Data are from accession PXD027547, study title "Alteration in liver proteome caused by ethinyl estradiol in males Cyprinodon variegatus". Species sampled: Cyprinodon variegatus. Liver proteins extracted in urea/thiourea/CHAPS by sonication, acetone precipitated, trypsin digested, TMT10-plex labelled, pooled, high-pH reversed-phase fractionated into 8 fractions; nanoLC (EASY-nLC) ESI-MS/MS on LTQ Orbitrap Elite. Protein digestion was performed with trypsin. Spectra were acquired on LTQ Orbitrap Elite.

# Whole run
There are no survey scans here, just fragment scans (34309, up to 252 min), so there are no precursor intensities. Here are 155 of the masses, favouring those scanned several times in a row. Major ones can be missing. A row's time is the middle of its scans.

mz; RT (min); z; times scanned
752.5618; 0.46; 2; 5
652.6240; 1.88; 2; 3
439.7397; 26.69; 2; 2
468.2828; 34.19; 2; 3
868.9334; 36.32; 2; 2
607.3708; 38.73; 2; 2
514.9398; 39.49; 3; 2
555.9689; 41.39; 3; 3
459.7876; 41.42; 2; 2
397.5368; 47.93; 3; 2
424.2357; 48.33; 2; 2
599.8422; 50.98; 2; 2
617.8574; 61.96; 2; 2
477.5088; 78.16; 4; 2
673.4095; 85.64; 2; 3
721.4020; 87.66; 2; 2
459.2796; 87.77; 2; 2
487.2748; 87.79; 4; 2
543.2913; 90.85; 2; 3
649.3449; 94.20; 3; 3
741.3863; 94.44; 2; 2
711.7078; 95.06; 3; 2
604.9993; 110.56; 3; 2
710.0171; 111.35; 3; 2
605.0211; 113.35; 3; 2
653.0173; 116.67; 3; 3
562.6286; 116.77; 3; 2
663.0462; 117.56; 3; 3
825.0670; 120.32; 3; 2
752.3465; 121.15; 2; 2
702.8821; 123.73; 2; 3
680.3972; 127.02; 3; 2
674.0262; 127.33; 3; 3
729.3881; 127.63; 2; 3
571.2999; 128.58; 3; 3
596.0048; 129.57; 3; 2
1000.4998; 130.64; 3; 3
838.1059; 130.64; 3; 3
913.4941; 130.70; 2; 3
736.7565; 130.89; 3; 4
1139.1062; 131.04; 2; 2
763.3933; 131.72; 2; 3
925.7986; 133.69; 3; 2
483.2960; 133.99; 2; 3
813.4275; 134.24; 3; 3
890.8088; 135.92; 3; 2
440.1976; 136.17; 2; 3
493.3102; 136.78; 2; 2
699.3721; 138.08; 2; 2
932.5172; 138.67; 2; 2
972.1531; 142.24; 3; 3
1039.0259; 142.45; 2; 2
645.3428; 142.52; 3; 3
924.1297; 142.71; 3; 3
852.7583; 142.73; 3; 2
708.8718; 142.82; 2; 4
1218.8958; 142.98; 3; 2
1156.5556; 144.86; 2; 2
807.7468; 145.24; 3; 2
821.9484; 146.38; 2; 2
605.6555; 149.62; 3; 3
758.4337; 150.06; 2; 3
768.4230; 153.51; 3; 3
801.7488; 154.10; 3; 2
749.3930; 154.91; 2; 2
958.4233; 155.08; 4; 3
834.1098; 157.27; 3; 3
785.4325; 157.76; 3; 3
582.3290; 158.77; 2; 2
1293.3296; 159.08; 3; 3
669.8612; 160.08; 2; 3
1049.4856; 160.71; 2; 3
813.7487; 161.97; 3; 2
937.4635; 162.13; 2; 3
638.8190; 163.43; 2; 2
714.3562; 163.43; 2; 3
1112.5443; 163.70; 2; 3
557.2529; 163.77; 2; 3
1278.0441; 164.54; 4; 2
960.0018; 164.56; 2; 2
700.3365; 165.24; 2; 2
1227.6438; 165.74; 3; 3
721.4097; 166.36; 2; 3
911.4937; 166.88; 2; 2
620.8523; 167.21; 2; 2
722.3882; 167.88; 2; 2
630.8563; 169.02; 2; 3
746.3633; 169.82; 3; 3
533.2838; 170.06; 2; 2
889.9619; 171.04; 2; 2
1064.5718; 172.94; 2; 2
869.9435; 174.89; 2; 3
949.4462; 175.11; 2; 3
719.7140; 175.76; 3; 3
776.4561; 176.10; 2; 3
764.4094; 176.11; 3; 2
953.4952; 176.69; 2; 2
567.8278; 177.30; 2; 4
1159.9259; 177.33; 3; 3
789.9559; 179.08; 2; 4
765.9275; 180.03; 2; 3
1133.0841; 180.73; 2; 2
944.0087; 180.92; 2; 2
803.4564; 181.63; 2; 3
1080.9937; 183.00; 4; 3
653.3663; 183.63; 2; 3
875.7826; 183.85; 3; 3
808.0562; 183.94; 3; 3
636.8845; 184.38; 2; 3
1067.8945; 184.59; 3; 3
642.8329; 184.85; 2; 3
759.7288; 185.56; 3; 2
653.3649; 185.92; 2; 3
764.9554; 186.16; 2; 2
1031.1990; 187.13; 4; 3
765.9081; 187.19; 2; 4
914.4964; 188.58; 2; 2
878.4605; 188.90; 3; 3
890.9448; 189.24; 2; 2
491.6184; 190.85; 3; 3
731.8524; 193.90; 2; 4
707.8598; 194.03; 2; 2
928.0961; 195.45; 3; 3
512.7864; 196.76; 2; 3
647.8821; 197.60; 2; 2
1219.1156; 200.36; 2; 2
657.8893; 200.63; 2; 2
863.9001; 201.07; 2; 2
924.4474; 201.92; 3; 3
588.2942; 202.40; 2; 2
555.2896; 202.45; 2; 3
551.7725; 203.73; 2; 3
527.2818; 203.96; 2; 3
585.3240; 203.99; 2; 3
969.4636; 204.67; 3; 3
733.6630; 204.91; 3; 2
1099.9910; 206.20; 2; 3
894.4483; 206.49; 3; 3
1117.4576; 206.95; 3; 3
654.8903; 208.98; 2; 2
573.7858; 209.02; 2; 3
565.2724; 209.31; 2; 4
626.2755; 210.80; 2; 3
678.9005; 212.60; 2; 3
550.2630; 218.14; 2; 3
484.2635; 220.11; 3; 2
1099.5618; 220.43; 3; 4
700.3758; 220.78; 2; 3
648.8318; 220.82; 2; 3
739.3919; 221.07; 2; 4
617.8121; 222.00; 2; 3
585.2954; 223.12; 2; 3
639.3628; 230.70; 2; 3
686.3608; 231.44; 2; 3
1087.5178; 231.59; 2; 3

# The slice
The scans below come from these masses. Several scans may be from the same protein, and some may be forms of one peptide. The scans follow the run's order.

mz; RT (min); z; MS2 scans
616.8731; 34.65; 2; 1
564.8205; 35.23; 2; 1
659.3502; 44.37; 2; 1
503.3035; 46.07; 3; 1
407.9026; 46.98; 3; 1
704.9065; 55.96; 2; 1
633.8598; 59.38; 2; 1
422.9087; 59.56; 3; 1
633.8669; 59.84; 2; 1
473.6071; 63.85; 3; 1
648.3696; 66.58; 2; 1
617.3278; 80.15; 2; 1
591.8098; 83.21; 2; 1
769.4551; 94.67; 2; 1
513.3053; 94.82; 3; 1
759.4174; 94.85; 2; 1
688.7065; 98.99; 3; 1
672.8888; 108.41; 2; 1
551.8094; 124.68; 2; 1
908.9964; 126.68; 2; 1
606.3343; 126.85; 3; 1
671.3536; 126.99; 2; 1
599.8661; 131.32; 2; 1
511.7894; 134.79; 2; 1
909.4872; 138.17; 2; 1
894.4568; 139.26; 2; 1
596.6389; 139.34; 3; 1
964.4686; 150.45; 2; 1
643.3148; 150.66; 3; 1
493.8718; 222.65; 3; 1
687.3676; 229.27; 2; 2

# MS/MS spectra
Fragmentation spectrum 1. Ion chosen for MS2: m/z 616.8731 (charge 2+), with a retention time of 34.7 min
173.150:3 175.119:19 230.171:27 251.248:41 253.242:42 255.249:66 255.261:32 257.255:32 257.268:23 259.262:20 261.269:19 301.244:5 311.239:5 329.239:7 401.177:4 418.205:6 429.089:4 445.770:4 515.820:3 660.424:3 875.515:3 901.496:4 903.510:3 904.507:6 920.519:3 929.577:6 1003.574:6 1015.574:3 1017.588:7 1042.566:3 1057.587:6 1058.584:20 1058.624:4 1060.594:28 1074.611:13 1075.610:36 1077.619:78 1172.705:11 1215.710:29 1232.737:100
Proposed peptide: (tmt)-VEK(tmt)GGER
ID confidence: 50%
Other candidates: none found
Labelled peaks: 1232.737 [prec], 230.171 [whole tag], 175.119 [y1], 329.239 [b1], 929.577 [b5], 418.205 [y4], 904.507 [y6], 301.244 [a1], 401.177 [y4-NH3], 1058.624 [b6]

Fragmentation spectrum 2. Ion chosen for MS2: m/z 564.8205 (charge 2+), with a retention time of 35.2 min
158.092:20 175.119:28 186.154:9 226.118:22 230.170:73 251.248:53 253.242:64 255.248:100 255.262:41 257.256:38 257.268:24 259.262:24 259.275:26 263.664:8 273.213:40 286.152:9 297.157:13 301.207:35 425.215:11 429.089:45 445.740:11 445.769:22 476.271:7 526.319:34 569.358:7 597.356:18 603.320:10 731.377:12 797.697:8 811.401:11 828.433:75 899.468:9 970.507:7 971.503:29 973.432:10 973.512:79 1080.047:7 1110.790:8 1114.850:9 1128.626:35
Proposed peptide: (tmt)-APQAQTGAR
ID confidence: 99%
Other candidates: none found
Labelled peaks: 828.433 [y8], 230.170 [whole tag], 273.213 [a1], 1128.626 [prec], 301.207 [b1], 526.319 [b3], 175.119 [y1], 158.092 [y1-NH3], 597.356 [b4], 297.157 [internal-PQA], 731.377 [y7], 425.215 [internal-PQAQ], 811.401 [y8-NH3], 603.320 [y6], 286.152 [y3-NH3], 569.358 [a4]

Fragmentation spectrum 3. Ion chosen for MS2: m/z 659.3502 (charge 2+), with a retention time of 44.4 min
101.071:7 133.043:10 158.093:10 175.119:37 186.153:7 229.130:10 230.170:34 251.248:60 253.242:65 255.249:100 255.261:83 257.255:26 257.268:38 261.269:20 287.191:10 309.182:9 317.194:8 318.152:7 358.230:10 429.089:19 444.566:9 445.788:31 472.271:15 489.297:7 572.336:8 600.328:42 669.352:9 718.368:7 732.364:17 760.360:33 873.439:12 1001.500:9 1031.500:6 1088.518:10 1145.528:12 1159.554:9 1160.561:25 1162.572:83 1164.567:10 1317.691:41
Proposed peptide: (tmt)-GANQC(cam)IQAAR
ID confidence: 99%
Other candidates: none found
Labelled peaks: 600.328 [b4], 1317.691 [prec], 175.119 [y1], 230.170 [whole tag], 760.360 [b5], 732.364 [a5], 472.271 [b3], 873.439 [b6], 358.230 [b2], 287.191 [b1], 133.043 [C(cam) immonium], 158.093 [y1-NH3], 229.130 [y2-NH3], 1001.500 [b7], 572.336 [a4], 317.194 [y3], 101.071 [Q immonium], 718.368 [y6], 1031.500 [y9]

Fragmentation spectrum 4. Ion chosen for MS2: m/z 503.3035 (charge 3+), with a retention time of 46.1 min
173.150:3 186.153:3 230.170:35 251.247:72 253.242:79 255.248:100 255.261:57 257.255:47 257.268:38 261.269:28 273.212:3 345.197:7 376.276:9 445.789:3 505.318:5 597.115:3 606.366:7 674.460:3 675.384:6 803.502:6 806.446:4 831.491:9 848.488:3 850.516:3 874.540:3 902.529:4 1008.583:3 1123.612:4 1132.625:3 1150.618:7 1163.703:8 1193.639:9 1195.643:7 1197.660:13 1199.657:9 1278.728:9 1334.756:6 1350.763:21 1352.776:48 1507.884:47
Proposed peptide: (tmt)-DK(tmt)EATEK(tmt)
ID confidence: 85%
Other candidates: none found
Labelled peaks: 1507.884 [prec], 230.170 [whole tag], 376.276 [y1], 831.491 [b3], 1163.703 [y6], 345.197 [b1], 606.366 [y3], 803.502 [a3], 505.318 [y2], 902.529 [b4], 806.446 [y5], 1132.625 [b6], 874.540 [a4], 674.460 [a2]

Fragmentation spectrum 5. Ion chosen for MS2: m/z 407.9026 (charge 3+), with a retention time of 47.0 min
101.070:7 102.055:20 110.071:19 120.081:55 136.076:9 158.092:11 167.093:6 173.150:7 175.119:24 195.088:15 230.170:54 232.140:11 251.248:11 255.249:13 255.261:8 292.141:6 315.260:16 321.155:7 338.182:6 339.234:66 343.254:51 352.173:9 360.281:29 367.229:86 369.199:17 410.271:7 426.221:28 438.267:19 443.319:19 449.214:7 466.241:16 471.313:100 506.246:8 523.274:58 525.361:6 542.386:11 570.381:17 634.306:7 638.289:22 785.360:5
Proposed peptide: (tmt)-LQVEPGHGR
ID confidence: 99%
Other candidates: none found
Labelled peaks: 471.313 [b2], 523.274 [y5], 230.170 [whole tag], 343.254 [b1], 426.221 [y4], 175.119 [y1], 102.055 [E immonium], 443.319 [a2], 110.071 [H immonium], 369.199 [y3], 570.381 [b3], 315.260 [a1], 195.088 [internal-GH], 232.140 [y2], 542.386 [a3], 158.092 [y1-NH3], 352.173 [y3-NH3], 506.246 [y5-NH3], 101.070 [Q immonium], 634.306 [y6-H2O], 167.093 [internal-GH-CO], 292.141 [internal-PGH]

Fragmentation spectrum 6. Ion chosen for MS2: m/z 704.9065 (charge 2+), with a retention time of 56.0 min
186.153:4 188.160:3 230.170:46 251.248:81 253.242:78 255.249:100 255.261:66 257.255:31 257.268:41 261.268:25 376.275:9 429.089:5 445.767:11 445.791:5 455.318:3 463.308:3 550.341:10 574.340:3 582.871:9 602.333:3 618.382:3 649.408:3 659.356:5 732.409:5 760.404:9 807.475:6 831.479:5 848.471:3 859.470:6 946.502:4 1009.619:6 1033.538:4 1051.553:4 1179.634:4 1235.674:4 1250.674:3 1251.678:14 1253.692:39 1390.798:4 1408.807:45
Proposed peptide: (ac)-SDK(tmt)GTVSSK(tmt)
ID confidence: 90%
Other candidates: none found
Labelled peaks: 230.170 [whole tag], 1408.807 [prec], 550.341 [y3], 582.871 [y7++], 760.404 [b5], 376.275 [y1], 807.475 [y6], 859.470 [b6], 732.409 [a5], 831.479 [a6], 659.356 [b4], 1033.538 [b8], 946.502 [b7], 463.308 [y2], 649.408 [y4], 602.333 [b3], 574.340 [a3]

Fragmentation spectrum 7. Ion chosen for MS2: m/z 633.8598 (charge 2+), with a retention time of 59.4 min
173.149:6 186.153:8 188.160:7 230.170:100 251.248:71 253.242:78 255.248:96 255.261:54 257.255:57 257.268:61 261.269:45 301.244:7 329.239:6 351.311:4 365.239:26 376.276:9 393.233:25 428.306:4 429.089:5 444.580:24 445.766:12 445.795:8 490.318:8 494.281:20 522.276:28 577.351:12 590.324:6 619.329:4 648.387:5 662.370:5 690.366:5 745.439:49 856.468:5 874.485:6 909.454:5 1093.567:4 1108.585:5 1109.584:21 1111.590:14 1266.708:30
Proposed peptide: (tmt)-YEPASNK(tmt)
ID confidence: 99%
Other candidates: none found
Labelled peaks: 230.170 [whole tag], 745.439 [y5], 1266.708 [prec], 522.276 [b2], 365.239 [a1], 393.233 [b1], 494.281 [a2], 577.351 [y3], 376.276 [y1], 490.318 [y2], 874.485 [y6], 648.387 [y4], 690.366 [b4], 662.370 [a4], 856.468 [y6-H2O], 619.329 [b3]

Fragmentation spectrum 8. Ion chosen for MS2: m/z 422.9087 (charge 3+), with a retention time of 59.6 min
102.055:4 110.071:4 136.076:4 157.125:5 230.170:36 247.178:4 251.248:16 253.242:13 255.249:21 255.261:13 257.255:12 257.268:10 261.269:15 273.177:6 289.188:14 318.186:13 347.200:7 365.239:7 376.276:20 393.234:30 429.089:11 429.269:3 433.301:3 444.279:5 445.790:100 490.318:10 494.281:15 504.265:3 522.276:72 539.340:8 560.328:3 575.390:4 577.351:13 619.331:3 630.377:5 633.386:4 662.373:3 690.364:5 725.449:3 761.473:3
The same neutral mass as scan 7, in a different charge state and at about the same time. The peaks in common include that scan's b1, b2, b3, b4, y1, y2 and y3.
Proposed peptide: (tmt)-YEPASNK(tmt)
ID confidence: 99%
Other candidates: none found
Labelled peaks: 522.276 [b2], 230.170 [whole tag], 393.234 [b1], 376.276 [y1], 494.281 [a2], 577.351 [y3], 490.318 [y2], 365.239 [a1], 690.364 [b4], 630.377 [y4-H2O], 102.055 [E immonium], 136.076 [Y immonium], 662.373 [a4], 504.265 [b2-H2O], 619.331 [b3], 560.328 [y3-NH3]

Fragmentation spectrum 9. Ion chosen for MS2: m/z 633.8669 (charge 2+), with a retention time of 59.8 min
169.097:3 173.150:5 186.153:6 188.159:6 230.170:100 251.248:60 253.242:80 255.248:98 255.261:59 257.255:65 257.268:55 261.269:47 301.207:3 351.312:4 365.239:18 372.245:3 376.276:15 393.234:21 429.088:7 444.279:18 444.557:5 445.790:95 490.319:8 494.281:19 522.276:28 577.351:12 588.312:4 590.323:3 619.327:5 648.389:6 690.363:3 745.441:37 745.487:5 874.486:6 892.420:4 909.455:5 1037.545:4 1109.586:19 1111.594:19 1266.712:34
Same precursor as scan 7 and at about the same time. The peaks in common include scan 7's b3, b4, y1, y2, y3, y4, y5 and y6.
Proposed peptide: (tmt)-YEPASNK(tmt)
ID confidence: 90%
Other candidates: none found
Labelled peaks: 230.170 [whole tag], 745.441 [y5], 1266.712 [prec], 522.276 [b2], 393.234 [b1], 494.281 [a2], 365.239 [a1], 376.276 [y1], 577.351 [y3], 490.319 [y2], 648.389 [y4], 874.486 [y6], 619.327 [b3], 690.363 [b4]

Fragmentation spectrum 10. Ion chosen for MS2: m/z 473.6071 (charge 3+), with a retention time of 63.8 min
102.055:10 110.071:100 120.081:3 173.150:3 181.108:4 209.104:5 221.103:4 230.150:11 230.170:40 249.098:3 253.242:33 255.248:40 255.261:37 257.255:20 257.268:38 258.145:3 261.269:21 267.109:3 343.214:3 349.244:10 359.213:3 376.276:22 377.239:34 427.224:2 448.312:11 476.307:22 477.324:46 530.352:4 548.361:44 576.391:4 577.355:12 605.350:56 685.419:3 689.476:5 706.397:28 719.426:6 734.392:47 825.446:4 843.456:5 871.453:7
Proposed peptide: (tmt)-FVEEHATK(tmt)
ID confidence: 99%
Other candidates: none found
Labelled peaks: 110.071 [H immonium], 605.350 [b3], 734.392 [b4], 477.324 [y2], 548.361 [y3], 230.170 [whole tag], 377.239 [b1], 706.397 [a4], 476.307 [b2], 376.276 [y1], 577.355 [a3], 448.312 [a2], 102.055 [E immonium], 349.244 [a1], 871.453 [b5], 843.456 [a5], 209.104 [internal-HA], 181.108 [internal-HA-CO], 530.352 [y3-H2O], 267.109 [internal-EH], 343.214 [y4++], 249.098 [internal-EH-H2O], 685.419 [y4], 120.081 [F immonium], 427.224 [b5-H2O++]

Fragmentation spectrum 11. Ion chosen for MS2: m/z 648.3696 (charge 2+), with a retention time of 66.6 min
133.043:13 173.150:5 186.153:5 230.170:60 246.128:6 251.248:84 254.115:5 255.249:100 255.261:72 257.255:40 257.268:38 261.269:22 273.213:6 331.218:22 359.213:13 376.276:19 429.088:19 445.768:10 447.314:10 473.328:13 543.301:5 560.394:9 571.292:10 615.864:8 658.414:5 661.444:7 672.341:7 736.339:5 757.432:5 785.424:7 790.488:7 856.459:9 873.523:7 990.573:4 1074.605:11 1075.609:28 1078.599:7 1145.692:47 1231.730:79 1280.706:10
Proposed peptide: (tmt)-EM(ox)ETLAK(tmt)
ID confidence: 90%
Other candidates: none found
Labelled peaks: 230.170 [whole tag], 331.218 [a1], 376.276 [y1], 359.213 [b1], 447.314 [y2], 571.292 [b3-CH4SO], 560.394 [y3], 856.459 [b6-CH4SO], 672.341 [b4-CH4SO], 785.424 [b5-CH4SO], 873.523 [y6-CH4SO], 790.488 [y5], 661.444 [y4], 736.339 [b4]

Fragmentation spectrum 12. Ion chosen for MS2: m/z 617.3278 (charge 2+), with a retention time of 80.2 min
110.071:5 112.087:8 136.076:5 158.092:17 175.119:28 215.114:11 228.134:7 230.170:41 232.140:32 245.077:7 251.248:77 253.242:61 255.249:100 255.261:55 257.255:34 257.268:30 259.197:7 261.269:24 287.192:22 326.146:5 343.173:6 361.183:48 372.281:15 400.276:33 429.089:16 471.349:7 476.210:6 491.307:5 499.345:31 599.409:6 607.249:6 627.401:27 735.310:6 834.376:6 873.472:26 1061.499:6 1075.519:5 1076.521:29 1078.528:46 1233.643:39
Proposed peptide: (tmt)-GLVQMDEGR
ID confidence: 99%
Other candidates: none found
Labelled peaks: 361.183 [y3], 230.170 [whole tag], 1233.643 [prec], 400.276 [b2], 232.140 [y2], 499.345 [b3], 175.119 [y1], 627.401 [b4], 873.472 [b6], 287.192 [b1], 158.092 [y1-NH3], 372.281 [a2], 215.114 [y2-NH3], 112.087 [R-NH3 immonium], 471.349 [a3], 259.197 [a1], 607.249 [y5], 343.173 [y3-H2O], 834.376 [y7], 735.310 [y6], 476.210 [y4], 599.409 [a4]

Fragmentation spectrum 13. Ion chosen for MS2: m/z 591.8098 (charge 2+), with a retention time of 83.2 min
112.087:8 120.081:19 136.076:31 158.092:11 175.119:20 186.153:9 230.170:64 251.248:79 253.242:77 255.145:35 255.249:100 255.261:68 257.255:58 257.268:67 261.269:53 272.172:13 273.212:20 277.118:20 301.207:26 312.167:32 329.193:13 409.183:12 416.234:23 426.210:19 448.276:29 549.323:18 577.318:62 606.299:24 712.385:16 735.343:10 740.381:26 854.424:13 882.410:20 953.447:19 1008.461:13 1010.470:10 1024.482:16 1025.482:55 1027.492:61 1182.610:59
Proposed peptide: (tmt)-AFEYNGPR
ID confidence: 99%
Other candidates: none found
Labelled peaks: 230.170 [whole tag], 577.318 [b3], 1182.610 [prec], 255.145 [y2-NH3], 312.167 [y3-NH3], 136.076 [Y immonium], 448.276 [b2], 740.381 [b4], 301.207 [b1], 606.299 [y5], 175.119 [y1], 273.212 [a1], 882.410 [y7], 120.081 [F immonium], 426.210 [y4-NH3], 549.323 [a3], 712.385 [a4], 272.172 [y2], 329.193 [y3], 854.424 [b5], 158.092 [y1-NH3], 735.343 [y6], 112.087 [R-NH3 immonium]

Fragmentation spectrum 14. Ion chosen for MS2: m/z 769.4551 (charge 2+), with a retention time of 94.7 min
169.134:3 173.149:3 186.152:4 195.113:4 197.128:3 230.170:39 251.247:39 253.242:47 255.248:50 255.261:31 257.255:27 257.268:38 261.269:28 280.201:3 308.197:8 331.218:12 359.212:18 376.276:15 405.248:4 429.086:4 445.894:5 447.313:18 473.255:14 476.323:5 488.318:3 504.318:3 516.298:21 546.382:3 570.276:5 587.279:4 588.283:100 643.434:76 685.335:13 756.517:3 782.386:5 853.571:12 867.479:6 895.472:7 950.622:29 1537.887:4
Proposed peptide: (tmt)-ENDPPIPVAK(tmt)
ID confidence: 99%
Other candidates: none found
Labelled peaks: 588.283 [b3], 643.434 [y4], 230.170 [whole tag], 950.622 [y7], 447.313 [y2], 359.212 [b1], 376.276 [y1], 473.255 [b2], 685.335 [b4], 853.571 [y6], 331.218 [a1], 308.197 [internal-PPI], 895.472 [b6], 867.479 [a6], 782.386 [b5], 570.276 [b3-H2O], 195.113 [internal-PP], 405.248 [internal-PPIP], 504.318 [internal-PPIPV], 546.382 [y3], 169.134 [internal-PV-CO], 756.517 [y5], 197.128 [internal-PV]

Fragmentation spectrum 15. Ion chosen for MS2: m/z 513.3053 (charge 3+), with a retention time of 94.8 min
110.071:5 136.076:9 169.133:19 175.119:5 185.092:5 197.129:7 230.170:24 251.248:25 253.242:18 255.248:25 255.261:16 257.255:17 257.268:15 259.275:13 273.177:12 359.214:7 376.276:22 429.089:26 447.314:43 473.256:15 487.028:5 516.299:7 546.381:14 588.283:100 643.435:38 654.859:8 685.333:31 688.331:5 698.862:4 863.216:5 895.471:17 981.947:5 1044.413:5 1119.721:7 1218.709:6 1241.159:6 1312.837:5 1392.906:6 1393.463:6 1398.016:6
The same neutral mass as scan 14, in a different charge state and at about the same time. Recurring here: that scan's b2, b3, b4, b6, y1, y2, y3 and y4.
Proposed peptide: (tmt)-ENDPPIPVAK(tmt)
ID confidence: 99%
Other candidates: none found
Labelled peaks: 588.283 [b3], 447.314 [y2], 643.435 [y4], 685.333 [b4], 230.170 [whole tag], 376.276 [y1], 169.133 [internal-PV-CO], 895.471 [b6], 473.256 [b2], 546.381 [y3], 197.129 [internal-PV], 359.214 [b1]

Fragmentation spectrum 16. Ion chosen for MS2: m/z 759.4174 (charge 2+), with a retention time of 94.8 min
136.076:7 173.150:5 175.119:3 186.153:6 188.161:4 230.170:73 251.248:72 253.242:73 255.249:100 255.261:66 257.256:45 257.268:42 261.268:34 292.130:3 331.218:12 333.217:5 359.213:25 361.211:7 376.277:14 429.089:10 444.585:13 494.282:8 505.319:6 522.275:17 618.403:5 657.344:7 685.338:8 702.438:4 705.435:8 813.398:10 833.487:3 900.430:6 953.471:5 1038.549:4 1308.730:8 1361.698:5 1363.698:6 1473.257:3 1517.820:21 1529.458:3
Proposed peptide: (tmt)-EYYQSLEK(tmt)
ID confidence: 99%
Other candidates: none found
Labelled peaks: 230.170 [whole tag], 359.213 [b1], 1517.820 [prec], 522.275 [b2], 376.277 [y1], 331.218 [a1], 813.398 [b4], 494.282 [a2], 685.338 [b3], 705.435 [y4], 657.344 [a3], 136.076 [Y immonium], 900.430 [b5], 505.319 [y2], 618.403 [y3], 833.487 [y5]

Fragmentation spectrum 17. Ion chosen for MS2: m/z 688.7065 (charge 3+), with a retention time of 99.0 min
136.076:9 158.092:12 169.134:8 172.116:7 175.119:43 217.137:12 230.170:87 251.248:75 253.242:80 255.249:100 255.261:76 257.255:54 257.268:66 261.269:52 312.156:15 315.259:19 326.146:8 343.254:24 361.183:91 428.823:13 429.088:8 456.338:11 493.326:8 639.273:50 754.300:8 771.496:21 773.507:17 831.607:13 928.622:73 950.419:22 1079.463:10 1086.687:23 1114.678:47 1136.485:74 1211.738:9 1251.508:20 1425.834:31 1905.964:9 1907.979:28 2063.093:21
Proposed peptide: (tmt)-ILK(tmt)N(deam)GEPVDYDGER
ID confidence: 99%
Other candidates: none found
Labelled peaks: 361.183 [y3], 230.170 [whole tag], 1136.485 [y10], 928.622 [b4], 639.273 [y5], 1114.678 [b6], 175.119 [y1], 1425.834 [b9], 343.254 [b1], 1086.687 [a6], 950.419 [y8], 1251.508 [y11], 315.259 [a1], 312.156 [internal-PVD], 158.092 [y1-NH3], 456.338 [b2], 1079.463 [y9], 136.076 [Y immonium], 1211.738 [b7], 754.300 [y6], 493.326 [b5++]

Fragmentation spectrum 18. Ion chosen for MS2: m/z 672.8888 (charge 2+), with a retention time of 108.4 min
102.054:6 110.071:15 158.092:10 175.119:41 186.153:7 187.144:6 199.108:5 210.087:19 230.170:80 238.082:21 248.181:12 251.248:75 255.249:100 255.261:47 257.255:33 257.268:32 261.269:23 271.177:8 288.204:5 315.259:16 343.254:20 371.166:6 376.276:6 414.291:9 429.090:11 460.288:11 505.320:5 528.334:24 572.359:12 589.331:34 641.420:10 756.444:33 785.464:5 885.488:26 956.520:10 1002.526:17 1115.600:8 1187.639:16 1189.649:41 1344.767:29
Proposed peptide: (tmt)-LANLDEATLR
ID confidence: 99%
Other candidates: none found
Labelled peaks: 230.170 [whole tag], 175.119 [y1], 589.331 [y5], 756.444 [b5], 1344.767 [prec], 885.488 [b6], 528.334 [b3], 343.254 [b1], 1002.526 [y9], 315.259 [a1], 460.288 [y4], 158.092 [y1-NH3], 956.520 [b7], 641.420 [b4], 414.291 [b2], 271.177 [y2-NH3], 102.054 [E immonium], 288.204 [y2]

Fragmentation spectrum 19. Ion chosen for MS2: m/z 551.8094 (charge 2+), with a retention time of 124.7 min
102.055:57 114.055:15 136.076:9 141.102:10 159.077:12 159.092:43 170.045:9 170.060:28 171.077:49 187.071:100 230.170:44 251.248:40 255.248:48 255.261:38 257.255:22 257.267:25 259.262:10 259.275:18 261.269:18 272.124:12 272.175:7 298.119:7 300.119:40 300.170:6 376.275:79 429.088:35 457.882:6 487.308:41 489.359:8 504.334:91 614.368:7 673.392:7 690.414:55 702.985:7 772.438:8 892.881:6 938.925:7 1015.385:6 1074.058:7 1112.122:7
Proposed peptide: (ac)-AGEIWQK(tmt)
ID confidence: 90%
Other candidates: none found
Labelled peaks: 187.071 [internal-GE], 504.334 [y2], 376.275 [y1], 102.055 [E immonium], 690.414 [y3], 171.077 [b2], 230.170 [whole tag], 159.092 [W immonium], 487.308 [y2-NH3], 300.119 [b3], 114.055 [b1], 272.124 [a3], 159.077 [internal-GE-CO], 673.392 [y3-NH3], 272.175 [internal-IW-CO], 300.170 [internal-IW]

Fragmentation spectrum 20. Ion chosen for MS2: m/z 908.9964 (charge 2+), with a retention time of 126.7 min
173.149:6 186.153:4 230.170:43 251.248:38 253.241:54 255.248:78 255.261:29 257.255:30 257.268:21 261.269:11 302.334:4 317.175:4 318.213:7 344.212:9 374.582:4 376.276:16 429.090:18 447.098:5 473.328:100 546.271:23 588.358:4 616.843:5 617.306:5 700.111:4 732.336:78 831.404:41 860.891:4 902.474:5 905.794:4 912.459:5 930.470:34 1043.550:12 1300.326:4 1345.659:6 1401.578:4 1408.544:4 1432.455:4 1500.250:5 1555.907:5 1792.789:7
Proposed peptide: (tmt)-NSDADVVIWDPK(tmt)
ID confidence: 99%
Other candidates: none found
Labelled peaks: 473.328 [y2], 732.336 [b5], 230.170 [whole tag], 831.404 [b6], 930.470 [b7], 546.271 [b3], 376.276 [y1], 1043.550 [b8], 344.212 [b1], 902.474 [a7], 912.459 [b7-H2O], 617.306 [b4], 588.358 [y3]

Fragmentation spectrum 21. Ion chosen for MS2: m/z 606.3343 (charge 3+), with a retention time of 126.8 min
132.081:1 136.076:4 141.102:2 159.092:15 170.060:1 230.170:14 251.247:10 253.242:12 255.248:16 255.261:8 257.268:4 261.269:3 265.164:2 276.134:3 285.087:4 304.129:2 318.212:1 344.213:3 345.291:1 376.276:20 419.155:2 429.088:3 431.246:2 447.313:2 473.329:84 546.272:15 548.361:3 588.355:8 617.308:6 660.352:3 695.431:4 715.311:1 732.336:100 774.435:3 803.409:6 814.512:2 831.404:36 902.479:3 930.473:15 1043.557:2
Same neutral mass as scan 20, in a different charge state and at about the same time. Recurring here: scan 20's b4, b5, b6, b7, b8, y1, y2 and y3.
Proposed peptide: (tmt)-NSDADVVIWDPK(tmt)
ID confidence: 99%
Other candidates: none found
Labelled peaks: 732.336 [b5], 473.329 [y2], 831.404 [b6], 376.276 [y1], 930.473 [b7], 546.272 [b3], 159.092 [W immonium], 230.170 [whole tag], 588.355 [y3], 803.409 [a6], 617.308 [b4], 344.213 [b1], 774.435 [y4], 902.479 [a7], 1043.557 [b8], 431.246 [b2], 715.311 [b5-NH3]

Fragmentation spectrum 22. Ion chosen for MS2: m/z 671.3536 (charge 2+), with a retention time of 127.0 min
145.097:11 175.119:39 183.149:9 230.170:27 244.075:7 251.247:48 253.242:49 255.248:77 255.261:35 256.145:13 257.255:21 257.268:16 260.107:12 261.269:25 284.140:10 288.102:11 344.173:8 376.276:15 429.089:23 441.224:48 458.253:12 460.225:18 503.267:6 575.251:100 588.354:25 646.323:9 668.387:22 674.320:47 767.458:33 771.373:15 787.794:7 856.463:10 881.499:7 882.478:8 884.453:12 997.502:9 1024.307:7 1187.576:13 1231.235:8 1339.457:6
Proposed peptide: (tmt)-DDDVPLPWR
ID confidence: 99%
Other candidates: none found
Labelled peaks: 575.251 [b3], 441.224 [y3-NH3], 674.320 [b4], 175.119 [y1], 767.458 [y6], 230.170 [whole tag], 668.387 [y5], 460.225 [b2], 771.373 [b5], 256.145 [internal-PW-CO], 458.253 [y3], 884.453 [b6], 856.463 [a6], 284.140 [internal-PW], 997.502 [y8], 646.323 [a4], 344.173 [y2-NH3], 882.478 [y7]

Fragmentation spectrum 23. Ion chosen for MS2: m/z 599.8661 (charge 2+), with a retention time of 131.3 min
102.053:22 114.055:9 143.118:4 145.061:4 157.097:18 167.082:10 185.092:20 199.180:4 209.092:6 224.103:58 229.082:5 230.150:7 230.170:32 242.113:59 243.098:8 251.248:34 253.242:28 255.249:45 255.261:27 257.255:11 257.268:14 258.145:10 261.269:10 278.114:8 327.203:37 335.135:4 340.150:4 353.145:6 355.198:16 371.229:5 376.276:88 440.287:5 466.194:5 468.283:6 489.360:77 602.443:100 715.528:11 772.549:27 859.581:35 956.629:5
Proposed peptide: (ac)-AEPSGILIK(tmt)
ID confidence: 99%
Other candidates: none found
Labelled peaks: 602.443 [y3], 376.276 [y1], 489.360 [y2], 242.113 [internal-PSG], 224.103 [internal-PSG-H2O], 859.581 [y6], 230.170 [whole tag], 772.549 [y5], 102.053 [E immonium], 185.092 [internal-PS], 157.097 [internal-PS-CO], 355.198 [internal-PSGI], 715.528 [y4], 167.082 [internal-PS-H2O], 258.145 [internal-SGI], 114.055 [b1], 243.098 [b2], 468.283 [internal-PSGIL], 956.629 [y7], 466.194 [b5-H2O], 371.229 [internal-SGIL], 340.150 [b3], 145.061 [internal-SG]

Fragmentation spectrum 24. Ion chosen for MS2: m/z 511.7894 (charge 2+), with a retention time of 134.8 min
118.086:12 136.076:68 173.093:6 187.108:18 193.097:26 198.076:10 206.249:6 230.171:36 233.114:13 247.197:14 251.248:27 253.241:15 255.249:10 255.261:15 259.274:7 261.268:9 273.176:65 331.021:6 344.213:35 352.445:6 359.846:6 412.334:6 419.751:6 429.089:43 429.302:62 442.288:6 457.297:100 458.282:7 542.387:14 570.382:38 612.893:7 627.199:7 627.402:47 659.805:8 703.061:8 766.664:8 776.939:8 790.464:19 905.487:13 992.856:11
Proposed peptide: (tmt)-GGLIGYDV
ID confidence: 99%
Other candidates: none found
Labelled peaks: 457.297 [b3], 136.076 [Y immonium], 429.302 [a3], 627.402 [b5], 570.382 [b4], 230.171 [whole tag], 344.213 [b2], 790.464 [b6], 542.387 [a4], 233.114 [y2], 905.487 [b7], 118.086 [y1]

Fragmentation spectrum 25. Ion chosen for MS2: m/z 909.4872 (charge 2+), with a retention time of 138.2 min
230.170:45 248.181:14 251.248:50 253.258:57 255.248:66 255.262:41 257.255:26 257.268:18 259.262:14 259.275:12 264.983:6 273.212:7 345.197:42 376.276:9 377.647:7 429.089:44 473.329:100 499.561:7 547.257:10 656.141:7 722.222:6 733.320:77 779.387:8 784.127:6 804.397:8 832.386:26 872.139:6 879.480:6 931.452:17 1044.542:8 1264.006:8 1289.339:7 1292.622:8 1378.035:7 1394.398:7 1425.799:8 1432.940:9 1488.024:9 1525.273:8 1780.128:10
Relative to scan 21, the neutral mass is about 0.98 Da heavier. The peaks in common include that scan's y1 and y2. Moved by the same mass: that scan's b1 to 345.197, b3 to 547.257, b5 to 733.320, b6 to 832.386, b7 to 931.452.
Proposed peptide: (tmt)-N(deam)SDADVVIWDPK(tmt)
ID confidence: 99%
Other candidates: none found
Labelled peaks: 473.329 [y2], 733.320 [b5], 230.170 [whole tag], 345.197 [b1], 832.386 [b6], 931.452 [b7], 547.257 [b3], 376.276 [y1], 804.397 [a6], 1044.542 [b8]

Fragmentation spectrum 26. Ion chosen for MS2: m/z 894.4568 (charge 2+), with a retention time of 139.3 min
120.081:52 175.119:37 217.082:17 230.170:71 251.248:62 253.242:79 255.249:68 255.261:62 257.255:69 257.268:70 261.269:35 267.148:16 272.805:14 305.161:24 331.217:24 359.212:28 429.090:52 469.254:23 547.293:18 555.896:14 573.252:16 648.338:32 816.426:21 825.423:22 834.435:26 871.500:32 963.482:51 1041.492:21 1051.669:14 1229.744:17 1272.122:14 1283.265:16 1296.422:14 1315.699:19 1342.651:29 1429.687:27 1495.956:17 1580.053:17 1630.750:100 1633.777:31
Proposed peptide: (tmt)-ESTTVSEVQEFFR
ID confidence: 99%
Other candidates: none found
Labelled peaks: 230.170 [whole tag], 120.081 [F immonium], 963.482 [b7], 175.119 [y1], 648.338 [b4], 1342.651 [y11], 359.212 [b1], 1429.687 [y12], 834.435 [b6], 305.161 [y2-NH3], 331.217 [a1], 469.254 [y3], 825.423 [y6], 1041.492 [y8], 816.426 [b6-H2O], 547.293 [b3]

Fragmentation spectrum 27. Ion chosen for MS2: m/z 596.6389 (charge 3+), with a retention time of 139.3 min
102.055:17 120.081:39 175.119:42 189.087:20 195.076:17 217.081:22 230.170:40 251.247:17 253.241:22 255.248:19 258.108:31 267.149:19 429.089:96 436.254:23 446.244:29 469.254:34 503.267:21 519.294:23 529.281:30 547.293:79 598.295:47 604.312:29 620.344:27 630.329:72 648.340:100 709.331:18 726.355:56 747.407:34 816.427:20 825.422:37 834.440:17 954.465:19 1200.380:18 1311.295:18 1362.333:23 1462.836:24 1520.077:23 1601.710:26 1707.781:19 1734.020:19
Same neutral mass as scan 26, at another charge and at about the same time. The peaks in common include scan 26's b3, b4, b6, y1, y3 and y6.
Proposed peptide: (tmt)-ESTTVSEVQEFFR
ID confidence: 99%
Other candidates: none found
Labelled peaks: 648.340 [b4], 547.293 [b3], 630.329 [b4-H2O], 726.355 [y5], 598.295 [y4], 175.119 [y1], 230.170 [whole tag], 120.081 [F immonium], 825.422 [y6], 747.407 [b5], 469.254 [y3], 258.108 [internal-QE], 529.281 [b3-H2O], 446.244 [b2], 620.344 [a4], 519.294 [a3], 217.081 [internal-SE], 816.427 [b6-H2O], 189.087 [internal-ST], 954.465 [y7], 709.331 [y5-NH3], 834.440 [b6], 102.055 [E immonium]

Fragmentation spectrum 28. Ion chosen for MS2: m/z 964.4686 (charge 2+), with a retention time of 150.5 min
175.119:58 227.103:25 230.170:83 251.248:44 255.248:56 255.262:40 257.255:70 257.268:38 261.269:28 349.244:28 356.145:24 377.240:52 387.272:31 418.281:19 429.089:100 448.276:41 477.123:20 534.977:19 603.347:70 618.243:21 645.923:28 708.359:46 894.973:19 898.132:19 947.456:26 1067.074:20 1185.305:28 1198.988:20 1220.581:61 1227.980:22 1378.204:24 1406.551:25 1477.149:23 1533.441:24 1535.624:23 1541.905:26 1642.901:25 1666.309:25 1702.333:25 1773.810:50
Proposed peptide: (tmt)-FAMEPEEFDSEVLR
ID confidence: 90%
Other candidates: none found
Labelled peaks: 230.170 [whole tag], 603.347 [y5], 1220.581 [y10], 175.119 [y1], 377.240 [b1], 708.359 [b4], 448.276 [b2], 387.272 [y3], 349.244 [a1], 356.145 [internal-EPE], 618.243 [internal-PEEFD]

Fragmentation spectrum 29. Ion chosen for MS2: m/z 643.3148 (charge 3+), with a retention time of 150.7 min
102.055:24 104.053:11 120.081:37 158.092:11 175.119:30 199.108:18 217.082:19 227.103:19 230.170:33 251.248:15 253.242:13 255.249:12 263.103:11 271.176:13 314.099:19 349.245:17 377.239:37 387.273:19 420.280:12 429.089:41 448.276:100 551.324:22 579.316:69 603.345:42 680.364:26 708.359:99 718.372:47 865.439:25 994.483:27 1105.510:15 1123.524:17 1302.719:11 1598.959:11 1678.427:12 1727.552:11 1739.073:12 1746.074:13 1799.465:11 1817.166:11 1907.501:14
Same neutral mass as scan 28, in a different charge state and at about the same time. Recurring here: scan 28's b1, b2, b4, y1, y3 and y5.
Proposed peptide: (tmt)-FAMEPEEFDSEVLR
ID confidence: 99%
Other candidates: none found
Labelled peaks: 448.276 [b2], 708.359 [b4], 579.316 [b3], 718.372 [y6], 603.345 [y5], 377.239 [b1], 120.081 [F immonium], 230.170 [whole tag], 175.119 [y1], 994.483 [y8], 680.364 [a4], 865.439 [y7], 102.055 [E immonium], 551.324 [a3], 387.273 [y3], 227.103 [internal-EP], 217.082 [internal-SE], 199.108 [internal-EP-CO], 1123.524 [y9], 349.245 [a1], 1105.510 [y9-H2O], 271.176 [y2-NH3], 420.280 [a2], 104.053 [M immonium], 263.103 [internal-FD], 158.092 [y1-NH3]

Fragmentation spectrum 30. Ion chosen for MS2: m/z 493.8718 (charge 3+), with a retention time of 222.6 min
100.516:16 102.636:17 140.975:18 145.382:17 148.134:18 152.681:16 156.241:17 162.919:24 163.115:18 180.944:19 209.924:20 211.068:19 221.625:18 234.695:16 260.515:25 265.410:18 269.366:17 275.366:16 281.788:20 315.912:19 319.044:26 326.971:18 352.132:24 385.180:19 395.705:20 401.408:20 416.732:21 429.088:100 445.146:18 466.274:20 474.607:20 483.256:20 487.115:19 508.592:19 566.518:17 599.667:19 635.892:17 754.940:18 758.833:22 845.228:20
Proposed peptide: none found

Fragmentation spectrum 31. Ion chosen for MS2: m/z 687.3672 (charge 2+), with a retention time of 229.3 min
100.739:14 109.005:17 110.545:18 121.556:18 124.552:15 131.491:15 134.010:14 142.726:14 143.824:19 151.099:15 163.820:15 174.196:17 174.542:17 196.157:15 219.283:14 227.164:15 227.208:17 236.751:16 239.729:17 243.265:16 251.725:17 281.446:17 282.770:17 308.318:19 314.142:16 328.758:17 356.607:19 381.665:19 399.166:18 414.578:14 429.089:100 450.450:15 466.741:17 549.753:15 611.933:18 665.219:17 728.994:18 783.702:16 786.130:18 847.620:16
Proposed peptide: unknown

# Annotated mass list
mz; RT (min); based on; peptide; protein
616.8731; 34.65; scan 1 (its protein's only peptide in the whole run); (tmt)-VEK(tmt)GGER (uncertain); Anion exchange protein (A0A3Q2C689), if the peptide is right (rests on one peptide)
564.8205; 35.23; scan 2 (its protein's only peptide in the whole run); (tmt)-APQAQTGAR; ATP-dependent RNA helicase DDX54 (A0A3Q2DIT3) (rests on one peptide)
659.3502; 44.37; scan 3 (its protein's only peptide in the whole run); (tmt)-GANQC(cam)IQAAR; RBKS (rests on one peptide)
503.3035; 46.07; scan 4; (tmt)-DK(tmt)EATEK(tmt); High mobility group protein HMG-I/HMG-Y (A0A3Q2DJH8)
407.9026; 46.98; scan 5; (tmt)-LQVEPGHGR; Dihydropyrimidinase (A0A3Q2CQB2)
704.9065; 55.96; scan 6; (ac)-SDK(tmt)GTVSSK(tmt); High mobility group protein HMG-I/HMG-Y (A0A3Q2DJH8)
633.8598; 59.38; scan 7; (tmt)-YEPASNK(tmt); Protein disulfide-isomerase A4 (A0A3Q2CL01)
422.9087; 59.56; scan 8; (tmt)-YEPASNK(tmt); Protein disulfide-isomerase A4 (A0A3Q2CL01)
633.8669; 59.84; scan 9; (tmt)-YEPASNK(tmt); Protein disulfide-isomerase A4 (A0A3Q2CL01)
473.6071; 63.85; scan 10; (tmt)-FVEEHATK(tmt); Protein disulfide-isomerase A4 (A0A3Q2CL01)
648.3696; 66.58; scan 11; (tmt)-EM(ox)ETLAK(tmt); Dihydropyrimidinase (A0A3Q2CQB2)
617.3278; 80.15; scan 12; (tmt)-GLVQMDEGR; Arginine--tRNA ligase, cytoplasmic (A0A3Q2DE16)
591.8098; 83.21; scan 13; (tmt)-AFEYNGPR; Protein disulfide-isomerase A4 (A0A3Q2CL01)
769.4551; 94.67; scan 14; (tmt)-ENDPPIPVAK(tmt); Protein disulfide-isomerase A4 (A0A3Q2CL01)
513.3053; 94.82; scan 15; (tmt)-ENDPPIPVAK(tmt); Protein disulfide-isomerase A4 (A0A3Q2CL01)
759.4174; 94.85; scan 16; (tmt)-EYYQSLEK(tmt); 3'-phosphoadenosine 5'-phosphosulfate synthase 1 (A0A3Q2FDV2)
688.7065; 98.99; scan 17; (tmt)-ILK(tmt)N(deam)GEPVDYDGER; Protein disulfide-isomerase A4 (A0A3Q2CL01)
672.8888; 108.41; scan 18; (tmt)-LANLDEATLR; Arginine--tRNA ligase, cytoplasmic (A0A3Q2DE16)
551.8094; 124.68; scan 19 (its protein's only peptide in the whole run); (ac)-AGEIWQK(tmt); Nuclear transport factor 2 (A0A3Q2DK65) (rests on one peptide)
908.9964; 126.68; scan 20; (tmt)-NSDADVVIWDPK(tmt); Dihydropyrimidinase (A0A3Q2CQB2)
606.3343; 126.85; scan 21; (tmt)-NSDADVVIWDPK(tmt); Dihydropyrimidinase (A0A3Q2CQB2)
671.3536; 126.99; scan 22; (tmt)-DDDVPLPWR; 3'-phosphoadenosine 5'-phosphosulfate synthase 1 (A0A3Q2FDV2)
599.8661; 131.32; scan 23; (ac)-AEPSGILIK(tmt); Dihydropyrimidinase (A0A3Q2CQB2)
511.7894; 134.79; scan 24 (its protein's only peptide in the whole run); (tmt)-GGLIGYDV; ATP synthase subunit g (A0A3Q2EH72) (rests on one peptide)
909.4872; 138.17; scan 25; (tmt)-N(deam)SDADVVIWDPK(tmt); Dihydropyrimidinase (A0A3Q2CQB2)
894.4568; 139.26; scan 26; (tmt)-ESTTVSEVQEFFR; Protein disulfide-isomerase A4 (A0A3Q2CL01)
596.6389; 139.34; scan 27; (tmt)-ESTTVSEVQEFFR; Protein disulfide-isomerase A4 (A0A3Q2CL01)
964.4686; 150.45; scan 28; (tmt)-FAMEPEEFDSEVLR; Protein disulfide-isomerase A4 (A0A3Q2CL01)
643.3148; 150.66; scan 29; (tmt)-FAMEPEEFDSEVLR; Protein disulfide-isomerase A4 (A0A3Q2CL01)
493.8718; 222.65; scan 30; not assigned; -
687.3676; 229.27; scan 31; not assigned; -

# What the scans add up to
- Scans 4 and 6: 2 peptides of High mobility group protein HMG-I/HMG-Y (A0A3Q2DJH8). These scans cover residues 2-17 of its 85 residues.
- Scans 5, 11, 20, 21, 23 and 25: 4 peptides of Dihydropyrimidinase (A0A3Q2CQB2). These scans cover residues 2-10, 141-147, 394-405 and 449-457 of its 496 residues.
- Scans 7, 8, 9, 10, 13, 14, 15, 17, 26, 27, 28 and 29: 7 peptides of Protein disulfide-isomerase A4 (A0A3Q2CL01). These scans cover residues 102-111, 134-147, 255-262, 359-365, 370-382, 478-491 and 622-629 of its 636 residues.
- Scans 12 and 18: 2 peptides of Arginine--tRNA ligase, cytoplasmic (A0A3Q2DE16). These scans cover residues 353-361 and 547-556 of its 660 residues.
- Scans 16 and 22: 2 peptides of 3'-phosphoadenosine 5'-phosphosulfate synthase 1 (A0A3Q2FDV2). These scans cover residues 460-468 and 616-623 of its 624 residues.